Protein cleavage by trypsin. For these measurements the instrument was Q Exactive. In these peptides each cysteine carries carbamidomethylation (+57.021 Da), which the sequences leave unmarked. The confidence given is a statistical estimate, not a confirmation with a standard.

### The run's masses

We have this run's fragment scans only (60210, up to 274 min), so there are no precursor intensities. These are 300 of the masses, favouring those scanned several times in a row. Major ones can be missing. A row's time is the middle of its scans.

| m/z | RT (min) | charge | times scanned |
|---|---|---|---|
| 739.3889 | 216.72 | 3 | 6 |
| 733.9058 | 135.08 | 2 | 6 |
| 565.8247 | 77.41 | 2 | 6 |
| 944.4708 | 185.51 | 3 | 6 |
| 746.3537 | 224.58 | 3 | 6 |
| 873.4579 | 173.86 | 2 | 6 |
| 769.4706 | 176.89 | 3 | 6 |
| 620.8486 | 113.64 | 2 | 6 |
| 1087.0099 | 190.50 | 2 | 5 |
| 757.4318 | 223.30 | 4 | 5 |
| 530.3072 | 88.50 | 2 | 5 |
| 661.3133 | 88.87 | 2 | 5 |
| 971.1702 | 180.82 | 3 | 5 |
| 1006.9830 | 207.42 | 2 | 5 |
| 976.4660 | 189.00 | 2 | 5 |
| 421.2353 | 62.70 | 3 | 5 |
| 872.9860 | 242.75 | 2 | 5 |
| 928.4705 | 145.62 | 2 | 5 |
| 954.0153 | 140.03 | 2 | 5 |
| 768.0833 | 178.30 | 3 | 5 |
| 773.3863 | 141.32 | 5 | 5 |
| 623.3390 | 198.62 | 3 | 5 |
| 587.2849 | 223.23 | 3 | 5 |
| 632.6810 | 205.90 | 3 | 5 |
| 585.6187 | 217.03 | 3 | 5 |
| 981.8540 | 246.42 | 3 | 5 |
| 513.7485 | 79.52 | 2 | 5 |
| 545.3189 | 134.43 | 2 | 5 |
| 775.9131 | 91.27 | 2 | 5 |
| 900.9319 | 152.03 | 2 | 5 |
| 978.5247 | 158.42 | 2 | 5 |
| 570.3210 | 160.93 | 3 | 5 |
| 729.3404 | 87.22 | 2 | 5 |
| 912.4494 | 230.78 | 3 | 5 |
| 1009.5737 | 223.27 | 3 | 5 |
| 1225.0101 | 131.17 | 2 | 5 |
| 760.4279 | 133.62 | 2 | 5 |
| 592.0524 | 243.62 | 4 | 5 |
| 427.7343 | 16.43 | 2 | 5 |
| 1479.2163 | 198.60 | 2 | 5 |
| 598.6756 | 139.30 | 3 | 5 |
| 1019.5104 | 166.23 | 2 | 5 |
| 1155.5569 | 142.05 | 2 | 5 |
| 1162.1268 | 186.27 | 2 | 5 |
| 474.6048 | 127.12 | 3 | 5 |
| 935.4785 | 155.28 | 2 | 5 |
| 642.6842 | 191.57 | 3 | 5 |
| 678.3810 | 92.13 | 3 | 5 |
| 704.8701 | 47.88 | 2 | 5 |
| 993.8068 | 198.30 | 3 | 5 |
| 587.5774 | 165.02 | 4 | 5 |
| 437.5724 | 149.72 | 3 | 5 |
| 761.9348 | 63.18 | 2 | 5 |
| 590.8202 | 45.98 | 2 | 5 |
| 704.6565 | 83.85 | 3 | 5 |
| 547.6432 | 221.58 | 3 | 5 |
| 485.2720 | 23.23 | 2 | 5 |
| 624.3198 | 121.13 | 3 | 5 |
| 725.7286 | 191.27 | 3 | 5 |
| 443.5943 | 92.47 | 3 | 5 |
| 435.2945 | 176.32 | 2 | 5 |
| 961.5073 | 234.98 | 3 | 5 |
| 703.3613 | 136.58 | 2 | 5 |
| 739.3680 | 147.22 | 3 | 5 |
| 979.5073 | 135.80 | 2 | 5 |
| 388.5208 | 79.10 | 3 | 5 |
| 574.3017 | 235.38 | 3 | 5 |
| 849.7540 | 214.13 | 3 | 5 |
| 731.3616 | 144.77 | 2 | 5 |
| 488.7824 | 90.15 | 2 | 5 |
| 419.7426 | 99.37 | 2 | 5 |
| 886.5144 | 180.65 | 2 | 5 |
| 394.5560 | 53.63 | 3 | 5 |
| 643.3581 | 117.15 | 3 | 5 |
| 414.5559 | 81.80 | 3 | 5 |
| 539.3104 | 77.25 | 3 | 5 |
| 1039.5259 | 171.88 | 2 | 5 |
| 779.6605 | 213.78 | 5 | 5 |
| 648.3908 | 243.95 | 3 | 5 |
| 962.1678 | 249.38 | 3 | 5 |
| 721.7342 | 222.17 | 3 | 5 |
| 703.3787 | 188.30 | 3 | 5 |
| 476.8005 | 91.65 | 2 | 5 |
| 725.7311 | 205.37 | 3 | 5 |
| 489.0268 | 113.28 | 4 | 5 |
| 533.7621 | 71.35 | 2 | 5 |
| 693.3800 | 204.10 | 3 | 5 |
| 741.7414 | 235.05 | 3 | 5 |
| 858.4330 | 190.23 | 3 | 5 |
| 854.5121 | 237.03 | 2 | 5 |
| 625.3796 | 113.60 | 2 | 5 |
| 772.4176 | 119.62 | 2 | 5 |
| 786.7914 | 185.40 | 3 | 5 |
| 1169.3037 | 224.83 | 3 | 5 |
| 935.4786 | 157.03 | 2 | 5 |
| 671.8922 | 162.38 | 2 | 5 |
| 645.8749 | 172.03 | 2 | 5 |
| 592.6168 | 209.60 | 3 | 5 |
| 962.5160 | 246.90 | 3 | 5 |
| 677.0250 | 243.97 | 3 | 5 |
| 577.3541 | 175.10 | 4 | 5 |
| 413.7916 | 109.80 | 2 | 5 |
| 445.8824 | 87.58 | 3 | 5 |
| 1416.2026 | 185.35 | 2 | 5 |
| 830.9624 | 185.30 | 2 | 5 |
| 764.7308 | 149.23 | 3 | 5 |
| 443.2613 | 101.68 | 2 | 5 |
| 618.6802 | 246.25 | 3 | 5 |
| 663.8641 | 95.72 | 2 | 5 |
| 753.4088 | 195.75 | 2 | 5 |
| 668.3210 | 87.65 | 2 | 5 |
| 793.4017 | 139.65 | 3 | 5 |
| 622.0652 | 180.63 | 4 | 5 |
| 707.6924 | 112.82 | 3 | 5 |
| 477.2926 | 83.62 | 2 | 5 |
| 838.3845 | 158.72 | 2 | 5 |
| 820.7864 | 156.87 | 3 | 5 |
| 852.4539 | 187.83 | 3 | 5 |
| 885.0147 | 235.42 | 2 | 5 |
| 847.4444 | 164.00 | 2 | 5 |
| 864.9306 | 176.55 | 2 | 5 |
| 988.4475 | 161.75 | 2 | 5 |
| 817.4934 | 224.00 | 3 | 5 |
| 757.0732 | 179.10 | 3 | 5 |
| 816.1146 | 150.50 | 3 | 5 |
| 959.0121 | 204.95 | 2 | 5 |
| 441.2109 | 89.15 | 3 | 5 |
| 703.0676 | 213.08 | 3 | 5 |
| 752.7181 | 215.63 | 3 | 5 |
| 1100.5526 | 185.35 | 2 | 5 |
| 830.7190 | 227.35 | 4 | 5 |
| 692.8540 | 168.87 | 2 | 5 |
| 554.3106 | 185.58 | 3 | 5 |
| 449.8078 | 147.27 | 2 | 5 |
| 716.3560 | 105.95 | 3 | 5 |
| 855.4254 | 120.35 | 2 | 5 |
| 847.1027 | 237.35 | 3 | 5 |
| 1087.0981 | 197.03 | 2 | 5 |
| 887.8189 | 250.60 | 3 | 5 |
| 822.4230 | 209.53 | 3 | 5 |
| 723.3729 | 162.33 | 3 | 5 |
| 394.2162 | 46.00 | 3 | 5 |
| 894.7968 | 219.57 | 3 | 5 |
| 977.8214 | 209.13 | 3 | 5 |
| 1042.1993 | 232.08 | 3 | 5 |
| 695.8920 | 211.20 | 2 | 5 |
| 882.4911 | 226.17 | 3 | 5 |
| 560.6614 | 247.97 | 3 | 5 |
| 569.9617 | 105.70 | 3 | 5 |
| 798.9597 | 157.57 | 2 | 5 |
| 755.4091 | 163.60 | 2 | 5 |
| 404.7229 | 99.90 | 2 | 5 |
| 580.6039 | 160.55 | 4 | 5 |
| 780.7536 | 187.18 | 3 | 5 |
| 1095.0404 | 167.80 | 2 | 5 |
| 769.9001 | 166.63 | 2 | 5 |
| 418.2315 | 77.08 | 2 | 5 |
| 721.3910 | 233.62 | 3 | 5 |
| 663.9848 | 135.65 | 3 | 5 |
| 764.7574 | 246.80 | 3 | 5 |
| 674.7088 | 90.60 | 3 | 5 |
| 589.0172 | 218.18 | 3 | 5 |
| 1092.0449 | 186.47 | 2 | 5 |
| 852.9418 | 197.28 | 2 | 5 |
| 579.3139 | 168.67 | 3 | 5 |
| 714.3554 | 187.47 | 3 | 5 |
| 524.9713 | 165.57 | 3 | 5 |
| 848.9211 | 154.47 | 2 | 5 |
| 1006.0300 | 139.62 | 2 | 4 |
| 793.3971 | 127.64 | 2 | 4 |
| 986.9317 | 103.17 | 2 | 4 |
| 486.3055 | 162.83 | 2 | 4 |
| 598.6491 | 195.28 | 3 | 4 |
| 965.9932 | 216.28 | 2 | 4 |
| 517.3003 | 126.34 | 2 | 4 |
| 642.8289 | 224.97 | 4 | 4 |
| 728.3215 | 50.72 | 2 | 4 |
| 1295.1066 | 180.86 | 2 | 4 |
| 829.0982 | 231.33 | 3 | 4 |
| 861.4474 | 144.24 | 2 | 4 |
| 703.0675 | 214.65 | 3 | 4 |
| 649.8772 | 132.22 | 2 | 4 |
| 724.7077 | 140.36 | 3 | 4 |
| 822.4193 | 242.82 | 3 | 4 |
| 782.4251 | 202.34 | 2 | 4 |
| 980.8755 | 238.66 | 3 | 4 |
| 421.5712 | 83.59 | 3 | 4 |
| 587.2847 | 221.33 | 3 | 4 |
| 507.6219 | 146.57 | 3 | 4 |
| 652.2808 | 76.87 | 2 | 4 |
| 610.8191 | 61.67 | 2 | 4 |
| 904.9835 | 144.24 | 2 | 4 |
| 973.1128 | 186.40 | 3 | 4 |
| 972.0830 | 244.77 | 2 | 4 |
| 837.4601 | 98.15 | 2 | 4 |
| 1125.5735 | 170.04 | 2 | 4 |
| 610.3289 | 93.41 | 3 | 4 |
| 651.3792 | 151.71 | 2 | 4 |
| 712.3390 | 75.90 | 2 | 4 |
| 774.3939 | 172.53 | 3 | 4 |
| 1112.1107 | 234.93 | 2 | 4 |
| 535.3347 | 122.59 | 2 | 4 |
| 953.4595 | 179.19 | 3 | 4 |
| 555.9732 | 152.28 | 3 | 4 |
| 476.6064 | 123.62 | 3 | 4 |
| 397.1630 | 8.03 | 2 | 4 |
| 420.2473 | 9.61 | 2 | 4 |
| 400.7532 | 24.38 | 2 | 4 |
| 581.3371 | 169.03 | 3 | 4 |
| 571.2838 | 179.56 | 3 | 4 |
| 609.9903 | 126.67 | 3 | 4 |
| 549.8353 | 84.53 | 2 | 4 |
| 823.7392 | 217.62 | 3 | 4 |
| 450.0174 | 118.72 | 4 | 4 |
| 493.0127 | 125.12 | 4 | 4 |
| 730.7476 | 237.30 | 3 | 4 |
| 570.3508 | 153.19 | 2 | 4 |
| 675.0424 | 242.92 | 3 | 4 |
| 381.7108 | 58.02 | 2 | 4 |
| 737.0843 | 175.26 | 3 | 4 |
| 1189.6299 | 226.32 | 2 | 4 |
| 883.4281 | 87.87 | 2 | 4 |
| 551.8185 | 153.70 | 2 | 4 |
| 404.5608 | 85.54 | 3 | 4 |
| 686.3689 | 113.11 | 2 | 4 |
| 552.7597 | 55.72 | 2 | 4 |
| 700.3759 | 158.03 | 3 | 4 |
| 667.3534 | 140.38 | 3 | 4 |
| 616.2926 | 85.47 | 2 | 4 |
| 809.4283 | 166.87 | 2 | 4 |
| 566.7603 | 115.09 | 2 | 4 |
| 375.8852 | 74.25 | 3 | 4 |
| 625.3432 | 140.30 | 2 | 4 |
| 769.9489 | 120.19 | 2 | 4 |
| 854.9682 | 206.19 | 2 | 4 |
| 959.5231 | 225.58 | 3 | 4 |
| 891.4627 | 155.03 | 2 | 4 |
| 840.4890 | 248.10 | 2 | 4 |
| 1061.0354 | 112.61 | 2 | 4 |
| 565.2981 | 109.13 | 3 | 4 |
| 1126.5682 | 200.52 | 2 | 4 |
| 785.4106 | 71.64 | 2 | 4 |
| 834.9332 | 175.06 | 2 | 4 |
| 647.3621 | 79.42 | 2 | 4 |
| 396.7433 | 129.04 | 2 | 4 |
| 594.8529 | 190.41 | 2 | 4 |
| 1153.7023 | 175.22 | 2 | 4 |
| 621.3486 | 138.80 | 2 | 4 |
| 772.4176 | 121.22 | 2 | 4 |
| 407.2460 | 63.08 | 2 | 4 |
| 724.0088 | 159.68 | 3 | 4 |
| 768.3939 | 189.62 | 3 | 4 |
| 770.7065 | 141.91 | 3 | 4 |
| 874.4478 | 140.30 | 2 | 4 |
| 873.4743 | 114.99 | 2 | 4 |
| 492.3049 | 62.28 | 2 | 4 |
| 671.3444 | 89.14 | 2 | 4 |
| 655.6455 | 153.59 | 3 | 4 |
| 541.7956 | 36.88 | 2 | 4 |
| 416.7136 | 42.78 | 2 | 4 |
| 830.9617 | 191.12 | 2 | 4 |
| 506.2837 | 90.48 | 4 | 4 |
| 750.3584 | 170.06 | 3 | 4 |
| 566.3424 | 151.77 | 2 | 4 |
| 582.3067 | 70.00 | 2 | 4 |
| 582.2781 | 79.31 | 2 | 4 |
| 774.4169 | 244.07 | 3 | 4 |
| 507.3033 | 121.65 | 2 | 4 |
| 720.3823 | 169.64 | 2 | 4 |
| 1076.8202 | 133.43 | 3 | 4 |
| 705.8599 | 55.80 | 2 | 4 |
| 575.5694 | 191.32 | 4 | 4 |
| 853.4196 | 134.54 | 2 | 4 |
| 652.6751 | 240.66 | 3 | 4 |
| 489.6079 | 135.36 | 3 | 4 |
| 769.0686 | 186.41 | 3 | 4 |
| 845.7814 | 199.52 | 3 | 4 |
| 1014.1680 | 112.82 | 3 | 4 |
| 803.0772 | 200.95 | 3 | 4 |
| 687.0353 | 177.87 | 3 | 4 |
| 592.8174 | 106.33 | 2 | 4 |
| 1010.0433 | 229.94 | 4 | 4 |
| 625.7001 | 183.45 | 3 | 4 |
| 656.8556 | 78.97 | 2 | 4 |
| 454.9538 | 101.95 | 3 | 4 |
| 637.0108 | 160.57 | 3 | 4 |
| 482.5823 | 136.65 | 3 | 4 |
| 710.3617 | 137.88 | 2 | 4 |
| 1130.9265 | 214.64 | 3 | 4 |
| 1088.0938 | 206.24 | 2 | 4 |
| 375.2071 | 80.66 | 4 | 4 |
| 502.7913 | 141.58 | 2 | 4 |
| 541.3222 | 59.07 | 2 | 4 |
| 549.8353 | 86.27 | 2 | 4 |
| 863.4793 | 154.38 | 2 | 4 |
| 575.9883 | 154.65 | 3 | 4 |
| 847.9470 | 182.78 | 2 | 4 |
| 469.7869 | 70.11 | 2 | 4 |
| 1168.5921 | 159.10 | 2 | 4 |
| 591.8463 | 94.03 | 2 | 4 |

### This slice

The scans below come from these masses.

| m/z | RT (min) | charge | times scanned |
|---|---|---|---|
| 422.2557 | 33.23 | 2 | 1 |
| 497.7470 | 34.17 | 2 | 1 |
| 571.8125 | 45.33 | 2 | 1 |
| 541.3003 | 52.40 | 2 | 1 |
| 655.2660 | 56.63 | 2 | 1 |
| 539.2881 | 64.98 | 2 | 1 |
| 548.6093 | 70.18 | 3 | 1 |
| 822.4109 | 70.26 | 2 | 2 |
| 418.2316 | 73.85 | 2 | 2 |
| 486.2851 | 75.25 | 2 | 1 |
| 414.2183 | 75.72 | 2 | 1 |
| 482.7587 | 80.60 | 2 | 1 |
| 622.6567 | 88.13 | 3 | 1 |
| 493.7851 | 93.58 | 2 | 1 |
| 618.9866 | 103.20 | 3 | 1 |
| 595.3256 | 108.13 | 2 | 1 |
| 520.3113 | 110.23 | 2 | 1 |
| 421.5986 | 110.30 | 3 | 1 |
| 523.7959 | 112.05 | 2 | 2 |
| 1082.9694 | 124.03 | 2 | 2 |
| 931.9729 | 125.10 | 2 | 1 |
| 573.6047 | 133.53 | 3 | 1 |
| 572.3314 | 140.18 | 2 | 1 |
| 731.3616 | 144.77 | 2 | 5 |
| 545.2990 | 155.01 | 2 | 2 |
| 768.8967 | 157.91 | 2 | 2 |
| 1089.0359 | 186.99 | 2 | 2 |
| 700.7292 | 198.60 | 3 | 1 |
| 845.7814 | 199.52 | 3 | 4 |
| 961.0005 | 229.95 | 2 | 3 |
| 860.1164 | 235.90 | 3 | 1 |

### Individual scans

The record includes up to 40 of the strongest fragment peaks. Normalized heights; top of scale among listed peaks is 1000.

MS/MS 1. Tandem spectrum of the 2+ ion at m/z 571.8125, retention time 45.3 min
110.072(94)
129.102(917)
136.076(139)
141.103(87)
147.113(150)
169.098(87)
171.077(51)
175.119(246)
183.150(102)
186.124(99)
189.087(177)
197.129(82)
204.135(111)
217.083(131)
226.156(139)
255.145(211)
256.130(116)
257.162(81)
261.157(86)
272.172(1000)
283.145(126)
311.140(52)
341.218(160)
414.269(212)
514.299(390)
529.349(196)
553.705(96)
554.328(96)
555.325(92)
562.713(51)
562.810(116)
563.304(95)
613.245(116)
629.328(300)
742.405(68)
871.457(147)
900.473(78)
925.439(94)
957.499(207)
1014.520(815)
Sequences that fit:
  KGGGTIDLEPR: 0.99
Fragment assignments: 175.12 y1 +R, 272.17 y2 +P, 900.47 y8, 957.50 y9 +G, 1014.52 y10 +G, 186.12 b2 +KG, 514.30 b6, 629.33 b7 +D, 742.41 b8 +L, 871.46 b9 +E, 255.15 y2-NH3, 169.10 b2-NH3, 283.15 b4-NH3, 562.81 precursor-H2O++, 563.30 precursor-NH3++

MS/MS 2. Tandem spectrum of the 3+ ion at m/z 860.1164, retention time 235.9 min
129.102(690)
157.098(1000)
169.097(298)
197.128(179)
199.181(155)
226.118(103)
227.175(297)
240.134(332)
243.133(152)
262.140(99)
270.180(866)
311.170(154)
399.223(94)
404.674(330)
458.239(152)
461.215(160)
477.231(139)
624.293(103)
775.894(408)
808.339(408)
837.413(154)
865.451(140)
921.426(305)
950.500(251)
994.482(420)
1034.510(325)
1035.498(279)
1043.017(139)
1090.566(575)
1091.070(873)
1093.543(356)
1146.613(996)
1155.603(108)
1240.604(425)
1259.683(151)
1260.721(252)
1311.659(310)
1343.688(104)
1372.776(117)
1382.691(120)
Sequences that fit:
  [Carbamyl]-LLEPQDCVAHILPVIVNFSQDK: 0.90
Fragment assignments: 262.14 y2 +DK, 477.23 y4 +SQ, 624.29 y5 +F, 837.41 y7 +VN, 950.50 y8 +I, 1146.61 y10 +PV, 1259.68 y11 +L, 1372.78 y12 +I, 1090.57 y19++, 157.10 b1 +[Carbamyl]-L, 270.18 b2 +L, 399.22 b3 +E, 129.10 a1, 197.13 PV internal, 199.18 IL-CO internal, 226.12 PQ internal, 227.18 IL internal, 243.13 LE internal, 1091.07 y19++ M+1

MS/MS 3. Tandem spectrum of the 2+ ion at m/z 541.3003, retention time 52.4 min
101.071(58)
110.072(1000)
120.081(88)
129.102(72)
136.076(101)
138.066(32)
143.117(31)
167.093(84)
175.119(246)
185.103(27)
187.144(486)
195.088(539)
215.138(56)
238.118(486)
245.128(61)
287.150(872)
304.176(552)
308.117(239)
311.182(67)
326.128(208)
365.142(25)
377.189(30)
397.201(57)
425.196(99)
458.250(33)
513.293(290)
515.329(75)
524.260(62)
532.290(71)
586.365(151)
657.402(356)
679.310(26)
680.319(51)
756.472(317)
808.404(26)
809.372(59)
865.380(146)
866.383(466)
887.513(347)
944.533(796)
Sequences that fit:
  HGMVAAGALVR: 0.99
Fragment assignments: 175.12 y1 +R, 515.33 y5, 586.37 y6 +A, 657.40 y7 +A, 756.47 y8 +V, 887.51 y9 +M, 944.53 y10 +G, 195.09 b2 +HG, 326.13 b3 +M, 425.20 b4 +V, 308.12 b3-H2O, 167.09 a2, 397.20 a4, 532.29 precursor-H2O++, 110.07 H immonium

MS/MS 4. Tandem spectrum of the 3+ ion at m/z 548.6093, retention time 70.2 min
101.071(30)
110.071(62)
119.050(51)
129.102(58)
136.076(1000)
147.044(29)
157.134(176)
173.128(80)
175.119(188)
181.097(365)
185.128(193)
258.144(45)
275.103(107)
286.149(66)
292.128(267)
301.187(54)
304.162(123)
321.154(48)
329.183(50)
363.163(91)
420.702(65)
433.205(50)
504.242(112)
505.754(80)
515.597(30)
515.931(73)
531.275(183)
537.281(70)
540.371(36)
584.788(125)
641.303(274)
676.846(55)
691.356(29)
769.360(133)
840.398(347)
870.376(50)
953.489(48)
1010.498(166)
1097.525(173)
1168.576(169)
Sequences that fit:
  YQALASGIAQHAEER: 0.99
Fragment assignments: 175.12 y1 +R, 304.16 y2 +E, 433.21 y3 +E, 504.24 y4 +A, 641.30 y5 +H, 321.15 y5++, 769.36 y6 +Q, 840.40 y7 +A, 420.70 y7++, 953.49 y8 +I, 1010.50 y9 +G, 505.75 y9++, 1097.53 y10 +S, 1168.58 y11 +A, 584.79 y11++, 676.85 y13++ +AL, 292.13 b2 +YQ, 363.16 b3 +A, 286.15 y2-H2O, 275.10 b2-NH3, 157.13 AL-CO internal, 185.13 AL internal, 258.14 SGI internal, 329.18 LASG internal, 101.07 Q immonium, 110.07 H immonium, 136.08 Y immonium

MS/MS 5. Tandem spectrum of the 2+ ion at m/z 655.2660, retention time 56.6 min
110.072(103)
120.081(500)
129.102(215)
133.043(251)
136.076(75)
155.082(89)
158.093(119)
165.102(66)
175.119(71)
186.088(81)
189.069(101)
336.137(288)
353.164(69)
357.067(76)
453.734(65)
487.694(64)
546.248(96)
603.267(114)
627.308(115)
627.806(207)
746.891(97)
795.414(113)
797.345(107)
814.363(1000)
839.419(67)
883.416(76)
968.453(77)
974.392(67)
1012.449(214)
Sequences that fit:
  MGFCPNGPNCR: 0.99
Fragment assignments: 175.12 y1 +R, 546.25 y4 +PNC, 603.27 y5 +G, 814.36 y7 +PN, 974.39 y8 +C, 189.07 b2 +MG, 336.14 b3 +F, 158.09 y1-NH3, 155.08 GP internal, 120.08 F immonium, 133.04 C(cam) immonium

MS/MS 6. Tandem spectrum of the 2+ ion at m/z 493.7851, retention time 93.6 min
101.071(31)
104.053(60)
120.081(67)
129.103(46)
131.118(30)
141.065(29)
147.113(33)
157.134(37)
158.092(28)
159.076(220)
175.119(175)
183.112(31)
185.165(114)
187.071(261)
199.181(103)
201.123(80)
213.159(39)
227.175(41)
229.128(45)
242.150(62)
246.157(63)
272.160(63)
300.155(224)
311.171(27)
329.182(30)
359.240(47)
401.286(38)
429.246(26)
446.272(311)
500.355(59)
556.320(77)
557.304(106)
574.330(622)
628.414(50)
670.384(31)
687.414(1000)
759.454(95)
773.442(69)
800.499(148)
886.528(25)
Sequences that fit: unassigned

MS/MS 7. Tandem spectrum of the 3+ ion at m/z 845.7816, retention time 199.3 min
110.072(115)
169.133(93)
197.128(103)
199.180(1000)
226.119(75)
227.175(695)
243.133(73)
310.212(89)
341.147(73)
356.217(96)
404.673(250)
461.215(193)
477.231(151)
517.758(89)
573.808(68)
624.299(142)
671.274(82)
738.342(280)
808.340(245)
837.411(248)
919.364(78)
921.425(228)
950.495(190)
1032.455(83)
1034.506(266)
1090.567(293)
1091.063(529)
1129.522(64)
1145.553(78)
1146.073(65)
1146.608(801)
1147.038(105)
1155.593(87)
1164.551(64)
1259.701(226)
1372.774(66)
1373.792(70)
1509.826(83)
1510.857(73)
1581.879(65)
Relative to scan 2, this peptide measures about 43.00 Da lighter. Shared peaks include scan 2's y4, y5, y7, y8, y10, y11, y12 and y19++. Shifted by that mass: scan 2's b2 to 227.18, b3 to 356.22.
Sequences that fit:
  LLEPQDCVAHILPVIVNFSQDK: 0.99
Fragment assignments: 477.23 y4, 624.30 y5 +F, 738.34 y6 +N, 837.41 y7 +V, 950.50 y8 +I, 1146.61 y10 +PV, 573.81 y10++, 1259.70 y11 +L, 1372.77 y12 +I, 1090.57 y19++, 227.18 b2 +LL, 356.22 b3 +E, 1146.07 y20-H2O++, 199.18 a2, 169.13 PV-CO internal, 197.13 PV internal, 226.12 PQ internal, 243.13 LE internal, 310.21 LPV internal, 341.15 PQD internal, 110.07 H immonium, 1091.06 y19++ M+1

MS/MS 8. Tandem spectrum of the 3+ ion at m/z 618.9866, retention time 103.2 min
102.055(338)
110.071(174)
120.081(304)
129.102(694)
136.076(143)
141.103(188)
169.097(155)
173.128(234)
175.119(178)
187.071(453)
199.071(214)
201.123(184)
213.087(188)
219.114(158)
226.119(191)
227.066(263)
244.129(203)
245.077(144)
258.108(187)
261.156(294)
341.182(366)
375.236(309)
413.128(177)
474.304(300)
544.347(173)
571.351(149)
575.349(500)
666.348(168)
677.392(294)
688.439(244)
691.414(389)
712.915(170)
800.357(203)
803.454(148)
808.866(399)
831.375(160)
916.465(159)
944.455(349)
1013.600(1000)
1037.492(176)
Sequences that fit:
  EDGEAPDKPLDITVISR: 0.99
Fragment assignments: 175.12 y1 +R, 375.24 y3 +IS, 474.30 y4 +V, 575.35 y5 +T, 688.44 y6 +I, 803.45 y7 +D, 1013.60 y9 +PL, 571.35 y10++ +K, 677.39 y12++ +PD, 712.92 y13++ +A, 245.08 b2 +ED, 227.07 b2-H2O, 413.13 b4-H2O, 102.06 a1, 258.11 GEA internal, 341.18 PDK internal, 666.35 PDKPLD internal

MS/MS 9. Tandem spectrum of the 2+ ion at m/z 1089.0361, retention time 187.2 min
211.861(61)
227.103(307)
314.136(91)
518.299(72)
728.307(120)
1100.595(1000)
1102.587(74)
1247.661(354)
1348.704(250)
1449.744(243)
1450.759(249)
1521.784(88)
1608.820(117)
Sequences that fit:
  DLDPESATTFPATLAELTER: 0.90
Fragment assignments: 518.30 y4, 1100.60 y10, 1247.66 y11 +F, 1348.70 y12 +T, 1449.74 y13 +T, 728.31 b7, 227.10 PE internal, 314.14 PES internal, 1450.76 y13 M+1

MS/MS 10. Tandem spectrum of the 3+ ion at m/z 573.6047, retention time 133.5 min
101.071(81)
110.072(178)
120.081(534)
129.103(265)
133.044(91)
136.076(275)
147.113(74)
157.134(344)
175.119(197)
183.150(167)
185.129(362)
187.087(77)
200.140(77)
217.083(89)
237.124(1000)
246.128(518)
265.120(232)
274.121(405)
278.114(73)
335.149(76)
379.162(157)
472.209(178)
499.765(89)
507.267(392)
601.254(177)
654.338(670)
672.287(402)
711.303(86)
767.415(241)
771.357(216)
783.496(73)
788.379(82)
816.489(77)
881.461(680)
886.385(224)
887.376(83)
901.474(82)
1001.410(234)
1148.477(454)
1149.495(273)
Sequences that fit:
  IAICIFDDVAEHCR: 0.99
Fragment assignments: 175.12 y1 +R, 335.15 y2 +C, 472.21 y3 +H, 601.25 y4 +E, 672.29 y5 +A, 771.36 y6 +V, 886.39 y7 +D, 1001.41 y8 +D, 1148.48 y9 +F, 711.30 y11++ +CI, 185.13 b2 +IA, 157.13 a2, 110.07 H immonium, 120.08 F immonium, 133.04 C(cam) immonium
Probable second peptide in the scan: TYNLFGQFR/2 at m/z 573.29, with 265.12 b2, 379.16 b3, 507.27 y4, 654.34 y5, 767.42 y6, 881.46 y7

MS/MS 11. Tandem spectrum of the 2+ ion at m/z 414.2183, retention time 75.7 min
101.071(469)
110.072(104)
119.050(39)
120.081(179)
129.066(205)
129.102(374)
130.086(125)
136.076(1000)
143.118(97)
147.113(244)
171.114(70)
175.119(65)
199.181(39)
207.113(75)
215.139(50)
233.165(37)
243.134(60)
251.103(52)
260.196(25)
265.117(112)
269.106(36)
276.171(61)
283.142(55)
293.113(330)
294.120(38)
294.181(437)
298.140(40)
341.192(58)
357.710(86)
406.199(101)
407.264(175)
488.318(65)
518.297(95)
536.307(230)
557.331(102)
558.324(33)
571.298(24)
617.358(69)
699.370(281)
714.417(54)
Sequences that fit:
  GAYEIFK: 0.99
Fragment assignments: 147.11 y1 +K, 294.18 y2 +F, 407.26 y3 +I, 536.31 y4 +E, 699.37 y5 +Y, 129.07 b2 +GA, 129.10 y1-H2O, 130.09 y1-NH3, 276.17 y2-H2O, 518.30 y4-H2O, 101.07 a2, 215.14 EI-CO internal, 243.13 EI internal, 265.12 YE-CO internal, 293.11 YE internal, 406.20 YEI internal, 120.08 F immonium, 136.08 Y immonium

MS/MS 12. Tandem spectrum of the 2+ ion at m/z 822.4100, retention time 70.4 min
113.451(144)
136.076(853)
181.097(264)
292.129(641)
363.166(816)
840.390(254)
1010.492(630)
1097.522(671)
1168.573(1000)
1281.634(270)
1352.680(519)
The same neutral mass as scan 4, in a different charge state and at about the same time. Shared peaks include that scan's b2, b3, y7, y9, y10 and y11.
Sequences that fit:
  YQALASGIAQHAEER: 0.90
Fragment assignments: 840.39 y7, 1010.49 y9 +GI, 1097.52 y10 +S, 1168.57 y11 +A, 1281.63 y12 +L, 1352.68 y13 +A, 292.13 b2 +YQ, 363.17 b3 +A, 136.08 Y immonium

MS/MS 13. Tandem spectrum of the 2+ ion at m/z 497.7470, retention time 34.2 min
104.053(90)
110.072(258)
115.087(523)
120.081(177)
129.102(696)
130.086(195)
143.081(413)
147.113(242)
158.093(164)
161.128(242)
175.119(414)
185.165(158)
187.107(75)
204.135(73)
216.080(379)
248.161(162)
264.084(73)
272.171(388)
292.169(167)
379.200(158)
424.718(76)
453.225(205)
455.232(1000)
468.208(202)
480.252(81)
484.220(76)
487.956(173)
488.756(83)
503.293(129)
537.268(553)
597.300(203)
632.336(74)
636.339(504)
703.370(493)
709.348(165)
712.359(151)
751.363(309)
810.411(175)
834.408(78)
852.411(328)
Sequences that fit:
  AATDVGTMTK: 0.99
Fragment assignments: 147.11 y1 +K, 248.16 y2 +T, 379.20 y3 +M, 480.25 y4 +T, 537.27 y5 +G, 636.34 y6 +V, 751.36 y7 +D, 852.41 y8 +T, 143.08 b2 +AA, 129.10 y1-H2O, 130.09 y1-NH3, 834.41 y8-H2O, 453.23 y9-H2O++, 115.09 a2, 104.05 M immonium

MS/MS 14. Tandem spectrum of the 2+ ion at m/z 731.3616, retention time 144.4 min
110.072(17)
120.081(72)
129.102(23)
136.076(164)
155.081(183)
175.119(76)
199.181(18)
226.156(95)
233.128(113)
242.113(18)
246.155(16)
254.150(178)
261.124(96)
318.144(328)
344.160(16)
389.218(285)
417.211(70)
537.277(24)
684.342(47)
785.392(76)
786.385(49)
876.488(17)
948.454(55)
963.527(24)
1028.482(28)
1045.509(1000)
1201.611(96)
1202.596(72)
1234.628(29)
Sequences that fit:
  YPGVPYTFFSQR: 0.99
Fragment assignments: 175.12 y1 +R, 537.28 y4 +FSQ, 684.34 y5 +F, 785.39 y6 +T, 948.45 y7 +Y, 1045.51 y8 +P, 261.12 b2 +YP, 318.14 b3 +G, 417.21 b4 +V, 1028.48 y8-NH3, 233.13 a2, 389.22 a4, 155.08 PG internal, 254.15 PGV internal, 120.08 F immonium, 136.08 Y immonium

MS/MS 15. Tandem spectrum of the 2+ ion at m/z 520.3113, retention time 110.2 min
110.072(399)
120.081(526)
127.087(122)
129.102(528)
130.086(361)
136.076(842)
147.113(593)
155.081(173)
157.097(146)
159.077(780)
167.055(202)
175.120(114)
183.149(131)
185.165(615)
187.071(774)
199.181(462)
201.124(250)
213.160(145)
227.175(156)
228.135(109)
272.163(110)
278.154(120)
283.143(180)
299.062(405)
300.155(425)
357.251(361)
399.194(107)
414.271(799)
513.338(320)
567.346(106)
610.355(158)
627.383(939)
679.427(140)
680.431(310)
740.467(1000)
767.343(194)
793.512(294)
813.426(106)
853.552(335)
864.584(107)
Sequences that fit:
  DALINVGPLK: 0.99
Fragment assignments: 147.11 y1 +K, 357.25 y3 +PL, 414.27 y4 +G, 513.34 y5 +V, 627.38 y6 +N, 740.47 y7 +I, 853.55 y8 +L, 187.07 b2 +DA, 300.16 b3 +L, 129.10 y1-H2O, 130.09 y1-NH3, 610.36 y6-NH3, 159.08 a2, 272.16 a3, 127.09 GP-CO internal, 155.08 GP internal, 157.10 VG internal, 199.18 LI-CO internal, 227.18 LI internal, 228.14 IN internal

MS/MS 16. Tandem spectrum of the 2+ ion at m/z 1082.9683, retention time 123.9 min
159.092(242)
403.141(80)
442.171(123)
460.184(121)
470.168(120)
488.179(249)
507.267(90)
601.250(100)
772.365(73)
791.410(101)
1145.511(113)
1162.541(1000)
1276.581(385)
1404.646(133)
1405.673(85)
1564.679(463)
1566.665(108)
Sequences that fit:
  EGDWICQNPNCGNLNFAR: 0.90
Fragment assignments: 507.27 y4, 791.41 y7 +GNL, 1162.54 y10 +PNC, 1276.58 y11 +N, 1404.65 y12 +Q, 1564.68 y13 +C, 488.18 b4, 601.25 b5 +I, 1145.51 y10-NH3, 470.17 b4-H2O, 460.18 a4, 403.14 CQN internal, 159.09 W immonium

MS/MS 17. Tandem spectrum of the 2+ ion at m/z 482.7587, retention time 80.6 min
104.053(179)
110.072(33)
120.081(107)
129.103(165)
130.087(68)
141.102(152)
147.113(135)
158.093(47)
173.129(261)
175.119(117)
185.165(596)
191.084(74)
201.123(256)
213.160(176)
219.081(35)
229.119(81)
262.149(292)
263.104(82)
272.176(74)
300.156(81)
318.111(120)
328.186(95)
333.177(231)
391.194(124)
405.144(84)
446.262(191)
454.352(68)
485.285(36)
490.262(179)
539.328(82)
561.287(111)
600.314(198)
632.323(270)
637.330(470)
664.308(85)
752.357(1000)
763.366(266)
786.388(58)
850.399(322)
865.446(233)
Sequences that fit:
  VLDFVESR: 0.99
Fragment assignments: 175.12 y1 +R, 262.15 y2 +S, 391.19 y3 +E, 490.26 y4 +V, 637.33 y5 +F, 752.36 y6 +D, 865.45 y7 +L, 213.16 b2 +VL, 328.19 b3 +D, 158.09 y1-NH3, 185.17 a2, 201.12 LD-CO internal, 229.12 LD internal, 263.10 DF internal, 120.08 F immonium

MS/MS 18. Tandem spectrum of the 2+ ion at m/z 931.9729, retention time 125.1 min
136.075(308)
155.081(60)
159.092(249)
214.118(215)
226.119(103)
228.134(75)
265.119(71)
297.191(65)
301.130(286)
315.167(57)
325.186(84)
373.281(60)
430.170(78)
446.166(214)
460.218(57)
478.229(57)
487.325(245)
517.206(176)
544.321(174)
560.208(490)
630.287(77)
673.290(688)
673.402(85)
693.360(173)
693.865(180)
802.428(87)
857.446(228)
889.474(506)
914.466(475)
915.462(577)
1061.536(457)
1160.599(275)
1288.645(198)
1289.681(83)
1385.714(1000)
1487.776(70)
Sequences that fit:
  GGVYTPGAVFGPTDIQQR: 0.90
Fragment assignments: 544.32 y4, 857.45 y7 +PTD, 914.47 y8 +G, 1061.54 y9 +F, 1160.60 y10 +V, 1385.71 y13 +PGA, 693.36 y13++, 214.12 b3 +GGV, 478.23 b5 +YT, 460.22 b5-H2O, 155.08 PG internal, 226.12 PGA internal, 228.13 GAV internal, 265.12 YT internal, 325.19 PGAV internal, 136.08 Y immonium, 693.87 y13++ M+1

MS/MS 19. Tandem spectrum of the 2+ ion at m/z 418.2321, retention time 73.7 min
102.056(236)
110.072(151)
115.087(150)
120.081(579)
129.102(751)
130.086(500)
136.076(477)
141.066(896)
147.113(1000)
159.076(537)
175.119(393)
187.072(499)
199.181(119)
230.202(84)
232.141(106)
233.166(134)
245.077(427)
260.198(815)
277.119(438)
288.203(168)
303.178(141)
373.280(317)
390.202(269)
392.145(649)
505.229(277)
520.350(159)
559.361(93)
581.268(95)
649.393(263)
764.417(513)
Sequences that fit:
  ADEFIIK: 0.99
Fragment assignments: 147.11 y1 +K, 260.20 y2 +I, 373.28 y3 +I, 520.35 y4 +F, 649.39 y5 +E, 764.42 y6 +D, 187.07 b2 +AD, 129.10 y1-H2O, 130.09 y1-NH3, 159.08 a2, 245.08 DE internal, 277.12 EF internal, 390.20 EFI internal, 392.15 DEF internal, 505.23 DEFI internal, 102.06 E immonium, 120.08 F immonium

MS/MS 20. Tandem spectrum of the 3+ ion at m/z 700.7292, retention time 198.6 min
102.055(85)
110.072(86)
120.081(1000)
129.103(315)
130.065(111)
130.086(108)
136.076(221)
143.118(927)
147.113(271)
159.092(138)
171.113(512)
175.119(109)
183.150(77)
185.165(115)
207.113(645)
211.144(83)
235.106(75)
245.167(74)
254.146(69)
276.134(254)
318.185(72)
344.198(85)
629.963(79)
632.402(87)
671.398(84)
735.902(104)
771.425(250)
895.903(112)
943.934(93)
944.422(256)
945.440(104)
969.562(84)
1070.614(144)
Sequences that fit:
  GIAGFLAESALTSHLSALTLK: 0.90
Fragment assignments: 147.11 y1 +K, 632.40 y6, 969.56 y9 +SHL, 1070.61 y10 +T, 671.40 y13++ +SAL, 735.90 y14++ +E, 771.43 y15++ +A, 171.11 b2 +GI, 129.10 y1-H2O, 130.09 y1-NH3, 143.12 a2, 276.13 AGF internal, 102.06 E immonium, 110.07 H immonium, 120.08 F immonium

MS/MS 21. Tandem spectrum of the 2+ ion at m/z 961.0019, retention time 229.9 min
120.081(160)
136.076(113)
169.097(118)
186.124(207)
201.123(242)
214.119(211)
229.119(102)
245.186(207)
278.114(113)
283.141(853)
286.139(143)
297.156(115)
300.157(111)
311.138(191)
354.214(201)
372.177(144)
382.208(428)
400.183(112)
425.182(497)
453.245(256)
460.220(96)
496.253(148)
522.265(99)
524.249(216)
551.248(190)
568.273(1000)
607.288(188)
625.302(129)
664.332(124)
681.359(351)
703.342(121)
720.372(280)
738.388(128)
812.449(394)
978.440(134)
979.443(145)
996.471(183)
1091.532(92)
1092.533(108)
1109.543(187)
Sequences that fit:
  FYNVTIEELPANVADLL: 0.99
Fragment assignments: 245.19 y2 +LL, 812.45 y8, 311.14 b2 +FY, 425.18 b3 +N, 524.25 b4 +V, 625.30 b5 +T, 738.39 b6 +I, 996.47 b8 +EE, 1109.54 b9 +L, 607.29 b5-H2O, 720.37 b6-H2O, 978.44 b8-H2O, 979.44 b8-NH3, 1091.53 b9-H2O, 1092.53 b9-NH3, 283.14 a2, 496.25 a4, 169.10 PA internal, 186.12 NV-CO internal, 201.12 VT internal, 214.12 NV internal, 229.12 DL internal, 278.11 YN internal, 286.14 VAD internal, 300.16 ADL internal, 372.18 IEE internal, 382.21 PANV internal, 400.18 NVAD internal, 453.25 PANVA internal, 568.27 PANVAD internal, 120.08 F immonium, 136.08 Y immonium

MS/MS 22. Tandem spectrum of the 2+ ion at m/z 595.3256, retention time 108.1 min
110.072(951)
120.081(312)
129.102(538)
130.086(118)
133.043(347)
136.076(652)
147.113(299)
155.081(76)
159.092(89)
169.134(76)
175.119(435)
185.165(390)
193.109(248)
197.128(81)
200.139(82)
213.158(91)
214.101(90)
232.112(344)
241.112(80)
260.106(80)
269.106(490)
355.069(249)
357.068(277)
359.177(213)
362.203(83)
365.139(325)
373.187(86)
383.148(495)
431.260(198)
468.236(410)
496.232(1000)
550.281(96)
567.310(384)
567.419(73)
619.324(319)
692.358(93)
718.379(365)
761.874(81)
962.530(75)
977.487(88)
Sequences that fit:
  VICVVGMGGLGK: 0.50
  VLCVVGMGGLGK: 0.50
The sequence fits with Ile and with Leu.
Fragment assignments (first sequence): 147.11 y1 +K, 431.26 y5, 619.32 y7 +GM, 718.38 y8 +V, 977.49 y10 +CV, 213.16 b2 +VI, 373.19 b3 +C, 129.10 y1-H2O, 130.09 y1-NH3, 185.17 a2, 133.04 C(cam) immonium

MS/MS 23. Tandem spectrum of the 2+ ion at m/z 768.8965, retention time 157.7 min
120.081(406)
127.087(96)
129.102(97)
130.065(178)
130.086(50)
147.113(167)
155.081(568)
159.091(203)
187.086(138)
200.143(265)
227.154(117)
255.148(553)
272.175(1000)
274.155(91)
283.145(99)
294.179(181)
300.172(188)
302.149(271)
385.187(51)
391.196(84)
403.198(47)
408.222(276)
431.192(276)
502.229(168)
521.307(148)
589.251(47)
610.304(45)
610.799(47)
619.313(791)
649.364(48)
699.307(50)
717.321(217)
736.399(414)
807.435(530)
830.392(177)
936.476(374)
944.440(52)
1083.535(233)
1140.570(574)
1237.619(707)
Sequences that fit:
  WLPGFEASQINFK: 0.99
Fragment assignments: 147.11 y1 +K, 294.18 y2 +F, 408.22 y3 +N, 521.31 y4 +I, 649.36 y5 +Q, 736.40 y6 +S, 807.44 y7 +A, 936.48 y8 +E, 1083.54 y9 +F, 1140.57 y10 +G, 1237.62 y11 +P, 619.31 y11++, 300.17 b2 +WL, 129.10 y1-H2O, 130.09 y1-NH3, 391.20 y3-NH3, 610.30 y11-H2O++, 610.80 y11-NH3++, 272.18 a2, 127.09 PG-CO internal, 155.08 PG internal, 302.15 PGF internal, 431.19 PGFE internal, 502.23 PGFEA internal, 120.08 F immonium, 159.09 W immonium

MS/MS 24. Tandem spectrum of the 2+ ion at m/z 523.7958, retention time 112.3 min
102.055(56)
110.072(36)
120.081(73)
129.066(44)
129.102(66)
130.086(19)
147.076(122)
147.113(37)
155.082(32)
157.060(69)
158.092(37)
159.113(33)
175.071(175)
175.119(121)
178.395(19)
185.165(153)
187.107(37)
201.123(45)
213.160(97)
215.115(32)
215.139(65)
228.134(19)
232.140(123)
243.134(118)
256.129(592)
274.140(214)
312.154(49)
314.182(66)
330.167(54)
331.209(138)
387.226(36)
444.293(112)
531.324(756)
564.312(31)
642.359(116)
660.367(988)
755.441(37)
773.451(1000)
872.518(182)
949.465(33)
Sequences that fit:
  SSVLESIVGR: 0.99
Fragment assignments: 175.12 y1 +R, 232.14 y2 +G, 331.21 y3 +V, 444.29 y4 +I, 531.32 y5 +S, 660.37 y6 +E, 773.45 y7 +L, 872.52 y8 +V, 175.07 b2 +SS, 274.14 b3 +V, 387.23 b4 +L, 158.09 y1-NH3, 215.12 y2-NH3, 314.18 y3-NH3, 642.36 y6-H2O, 755.44 y7-H2O, 157.06 b2-H2O, 256.13 b3-H2O, 147.08 a2, 159.11 SV-CO internal, 185.17 VL-CO internal, 187.11 SV internal, 201.12 SI internal, 213.16 VL internal, 215.14 LE-CO internal, 243.13 LE internal, 312.15 LES-H2O internal, 330.17 LES internal, 102.06 E immonium

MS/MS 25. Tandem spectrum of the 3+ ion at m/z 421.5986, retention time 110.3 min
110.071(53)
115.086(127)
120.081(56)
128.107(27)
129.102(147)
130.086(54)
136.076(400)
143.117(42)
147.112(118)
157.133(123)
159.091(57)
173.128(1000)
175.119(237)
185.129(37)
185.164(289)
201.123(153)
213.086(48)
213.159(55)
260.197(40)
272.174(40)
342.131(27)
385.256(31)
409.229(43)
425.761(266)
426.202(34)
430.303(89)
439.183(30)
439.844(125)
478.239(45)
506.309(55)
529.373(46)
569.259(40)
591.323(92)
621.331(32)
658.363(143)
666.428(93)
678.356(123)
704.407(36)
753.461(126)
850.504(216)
Sequences that fit:
  SIVLPSHVGILK: 0.99
Fragment assignments: 147.11 y1 +K, 260.20 y2 +L, 430.30 y4 +GI, 529.37 y5 +V, 666.43 y6 +H, 753.46 y7 +S, 850.50 y8 +P, 425.76 y8++, 201.12 b2 +SI, 129.10 y1-H2O, 130.09 y1-NH3, 173.13 a2, 185.16 IV-CO internal, 213.16 IV internal, 478.24 PSHVG internal, 591.32 PSHVGI internal, 110.07 H immonium

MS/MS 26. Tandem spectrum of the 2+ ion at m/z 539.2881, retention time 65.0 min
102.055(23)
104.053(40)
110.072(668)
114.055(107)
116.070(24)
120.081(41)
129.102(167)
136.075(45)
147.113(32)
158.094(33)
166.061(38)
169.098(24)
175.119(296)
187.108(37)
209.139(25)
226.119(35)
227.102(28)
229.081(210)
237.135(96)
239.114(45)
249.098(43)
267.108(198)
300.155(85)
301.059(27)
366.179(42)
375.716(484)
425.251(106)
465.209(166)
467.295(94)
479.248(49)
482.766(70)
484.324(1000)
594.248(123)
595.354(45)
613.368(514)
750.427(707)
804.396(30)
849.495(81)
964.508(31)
Sequences that fit:
  [Acetyl]-ADVHEPLVR: 0.99
Fragment assignments: 175.12 y1 +R, 484.32 y4 +PLV, 613.37 y5 +E, 750.43 y6 +H, 375.72 y6++, 849.50 y7 +V, 425.25 y7++, 482.77 y8++ +D, 114.06 b1 +[Acetyl]-A, 229.08 b2 +D, 465.21 b4 +VH, 594.25 b5 +E, 804.40 b7 +PL, 158.09 y1-NH3, 467.30 y4-NH3, 595.35 y5-H2O, 300.16 a3, 209.14 VH-CO internal, 227.10 EP internal, 237.14 VH internal, 239.11 HE-CO internal, 249.10 HE-H2O internal, 267.11 HE internal, 366.18 VHE internal, 102.06 E immonium, 110.07 H immonium

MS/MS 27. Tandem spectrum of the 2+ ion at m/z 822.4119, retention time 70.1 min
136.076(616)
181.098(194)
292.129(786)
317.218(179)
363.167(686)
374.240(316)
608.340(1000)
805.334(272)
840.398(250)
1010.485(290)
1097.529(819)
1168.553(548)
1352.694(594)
Same neutral mass as scan 4, in a different charge state and at about the same time. Shared peaks include scan 4's b2, b3, y7, y9, y10 and y11.
Sequences that fit:
  YQALASGIAQHAEER: 0.90
Fragment assignments: 840.40 y7, 1010.49 y9 +GI, 1097.53 y10 +S, 1168.55 y11 +A, 1352.69 y13 +AL, 292.13 b2 +YQ, 363.17 b3 +A, 136.08 Y immonium

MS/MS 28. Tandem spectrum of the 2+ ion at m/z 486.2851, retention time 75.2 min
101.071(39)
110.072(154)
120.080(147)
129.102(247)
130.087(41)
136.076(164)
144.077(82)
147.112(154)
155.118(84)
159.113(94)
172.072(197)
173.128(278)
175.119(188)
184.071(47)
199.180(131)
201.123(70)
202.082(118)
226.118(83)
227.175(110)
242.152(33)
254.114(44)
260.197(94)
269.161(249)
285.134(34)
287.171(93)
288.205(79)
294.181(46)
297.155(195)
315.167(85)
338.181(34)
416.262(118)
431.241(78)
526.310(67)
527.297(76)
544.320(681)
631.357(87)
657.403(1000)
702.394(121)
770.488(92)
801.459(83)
Sequences that fit:
  GGSIIQQLR: 0.99
Fragment assignments: 175.12 y1 +R, 288.21 y2 +L, 416.26 y3 +Q, 544.32 y4 +Q, 657.40 y5 +I, 770.49 y6 +I, 202.08 b3 +GGS, 315.17 b4 +I, 526.31 y4-H2O, 527.30 y4-NH3, 184.07 b3-H2O, 297.16 b4-H2O, 287.17 a4, 173.13 SI-CO internal, 199.18 II-CO internal, 201.12 SI internal, 227.18 II internal, 242.15 IQ internal, 101.07 Q immonium

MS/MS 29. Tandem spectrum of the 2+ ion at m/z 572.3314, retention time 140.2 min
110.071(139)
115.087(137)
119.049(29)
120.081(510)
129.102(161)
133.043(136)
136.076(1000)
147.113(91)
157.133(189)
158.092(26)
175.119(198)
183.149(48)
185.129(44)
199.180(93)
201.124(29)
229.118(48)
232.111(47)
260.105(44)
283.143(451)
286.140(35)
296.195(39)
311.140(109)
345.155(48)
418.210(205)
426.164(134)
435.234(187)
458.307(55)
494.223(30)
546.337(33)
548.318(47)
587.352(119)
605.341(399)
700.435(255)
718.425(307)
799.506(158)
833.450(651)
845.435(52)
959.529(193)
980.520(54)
Sequences that fit:
  AICVLEAIVR: 0.99
Fragment assignments: 175.12 y1 +R, 458.31 y4 +AIV, 587.35 y5 +E, 700.44 y6 +L, 799.51 y7 +V, 959.53 y8 +C, 185.13 b2 +AI, 345.16 b3 +C, 158.09 y1-NH3, 157.13 a2, 133.04 C(cam) immonium
Probable second peptide in the scan: YFDLGLPYR/2 at m/z 572.30, with 311.14 b2, 426.16 b3, 435.23 y3, 548.32 y4, 605.34 y5, 718.43 y6, 833.45 y7, 980.52 y8

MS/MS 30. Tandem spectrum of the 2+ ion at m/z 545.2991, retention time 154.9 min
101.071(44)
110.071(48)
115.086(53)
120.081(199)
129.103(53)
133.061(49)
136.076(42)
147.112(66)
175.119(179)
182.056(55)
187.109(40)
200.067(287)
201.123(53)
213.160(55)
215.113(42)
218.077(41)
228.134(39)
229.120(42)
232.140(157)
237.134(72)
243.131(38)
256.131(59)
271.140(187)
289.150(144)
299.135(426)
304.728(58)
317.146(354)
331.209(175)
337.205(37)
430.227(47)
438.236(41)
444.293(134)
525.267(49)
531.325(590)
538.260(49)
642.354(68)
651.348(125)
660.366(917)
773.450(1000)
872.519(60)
Compared with scan 24, this peptide measures about 43.01 Da heavier. Shared peaks include scan 24's y1, y2, y3, y4, y5, y6, y7 and y8. Moved by the same mass: scan 24's b2 to 218.08, b3 to 317.15, b4 to 430.23.
Sequences that fit:
  [Carbamyl]-SSVLESIVGR: 0.90
Fragment assignments: 175.12 y1 +R, 232.14 y2 +G, 331.21 y3 +V, 444.29 y4 +I, 531.33 y5 +S, 660.37 y6 +E, 773.45 y7 +L, 872.52 y8 +V, 218.08 b2 +[Carbamyl]-SS, 317.15 b3 +V, 430.23 b4 +L, 215.11 y2-NH3, 642.35 y6-H2O, 200.07 b2-H2O, 299.14 b3-H2O, 289.15 a3, 187.11 SV internal, 201.12 SI internal, 213.16 VL internal

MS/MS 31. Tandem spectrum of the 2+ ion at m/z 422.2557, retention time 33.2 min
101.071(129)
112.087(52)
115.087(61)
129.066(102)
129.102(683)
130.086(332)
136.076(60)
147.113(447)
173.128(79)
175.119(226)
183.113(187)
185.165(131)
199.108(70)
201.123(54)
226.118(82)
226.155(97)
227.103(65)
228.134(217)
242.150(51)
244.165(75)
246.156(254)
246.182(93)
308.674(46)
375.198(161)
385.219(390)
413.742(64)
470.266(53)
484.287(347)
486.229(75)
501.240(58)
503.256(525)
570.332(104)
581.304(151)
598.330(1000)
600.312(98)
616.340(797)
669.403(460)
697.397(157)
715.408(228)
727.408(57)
Sequences that fit:
  RIDVNVK: 0.95
Fragment assignments: 147.11 y1 +K, 246.18 y2 +V, 385.22 b3 +RID, 484.29 b4 +V, 598.33 b5 +N, 697.40 b6 +V, 129.10 y1-H2O, 130.09 y1-NH3, 581.30 b5-NH3, 570.33 a5, 669.40 a6, 413.74 precursor-NH3++, 112.09 R-NH3 immonium

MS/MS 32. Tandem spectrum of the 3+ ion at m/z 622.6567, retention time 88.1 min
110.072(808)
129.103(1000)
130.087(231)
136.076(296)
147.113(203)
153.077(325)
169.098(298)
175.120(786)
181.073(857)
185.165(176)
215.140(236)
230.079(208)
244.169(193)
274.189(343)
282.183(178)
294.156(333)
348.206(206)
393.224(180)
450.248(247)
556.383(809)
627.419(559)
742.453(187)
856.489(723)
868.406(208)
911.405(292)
Sequences that fit: unknown

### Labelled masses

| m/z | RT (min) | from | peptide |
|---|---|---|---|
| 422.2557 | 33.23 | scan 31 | RIDVNVK |
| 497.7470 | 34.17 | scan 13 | AATDVGTMTK |
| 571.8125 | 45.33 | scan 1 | KGGGTIDLEPR |
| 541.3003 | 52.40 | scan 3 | HGMVAAGALVR |
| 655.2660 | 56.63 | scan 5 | MGFCPNGPNCR |
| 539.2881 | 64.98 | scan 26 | [Acetyl]-ADVHEPLVR |
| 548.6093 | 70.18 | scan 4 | YQALASGIAQHAEER |
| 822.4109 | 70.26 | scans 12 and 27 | YQALASGIAQHAEER |
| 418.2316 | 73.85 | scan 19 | ADEFIIK |
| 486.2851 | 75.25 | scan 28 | GGSIIQQLR |
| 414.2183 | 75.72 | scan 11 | GAYEIFK |
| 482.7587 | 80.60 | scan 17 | VLDFVESR |
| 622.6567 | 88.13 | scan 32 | no label |
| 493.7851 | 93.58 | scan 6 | no label |
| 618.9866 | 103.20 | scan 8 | EDGEAPDKPLDITVISR |
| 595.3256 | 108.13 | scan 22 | VICVVGMGGLGK (I or L uncertain) |
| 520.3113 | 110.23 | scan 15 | DALINVGPLK |
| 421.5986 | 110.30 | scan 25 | SIVLPSHVGILK |
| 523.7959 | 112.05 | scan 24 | SSVLESIVGR |
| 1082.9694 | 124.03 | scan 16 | EGDWICQNPNCGNLNFAR |
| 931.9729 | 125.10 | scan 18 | GGVYTPGAVFGPTDIQQR |
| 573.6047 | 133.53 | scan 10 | IAICIFDDVAEHCR |
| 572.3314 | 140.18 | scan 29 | AICVLEAIVR |
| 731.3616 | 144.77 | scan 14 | YPGVPYTFFSQR |
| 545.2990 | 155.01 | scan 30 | [Carbamyl]-SSVLESIVGR |
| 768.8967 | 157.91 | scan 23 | WLPGFEASQINFK |
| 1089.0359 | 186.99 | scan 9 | DLDPESATTFPATLAELTER |
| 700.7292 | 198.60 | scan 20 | GIAGFLAESALTSHLSALTLK |
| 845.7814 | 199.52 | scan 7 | LLEPQDCVAHILPVIVNFSQDK |
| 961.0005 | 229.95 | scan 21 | FYNVTIEELPANVADLL |
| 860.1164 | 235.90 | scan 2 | [Carbamyl]-LLEPQDCVAHILPVIVNFSQDK |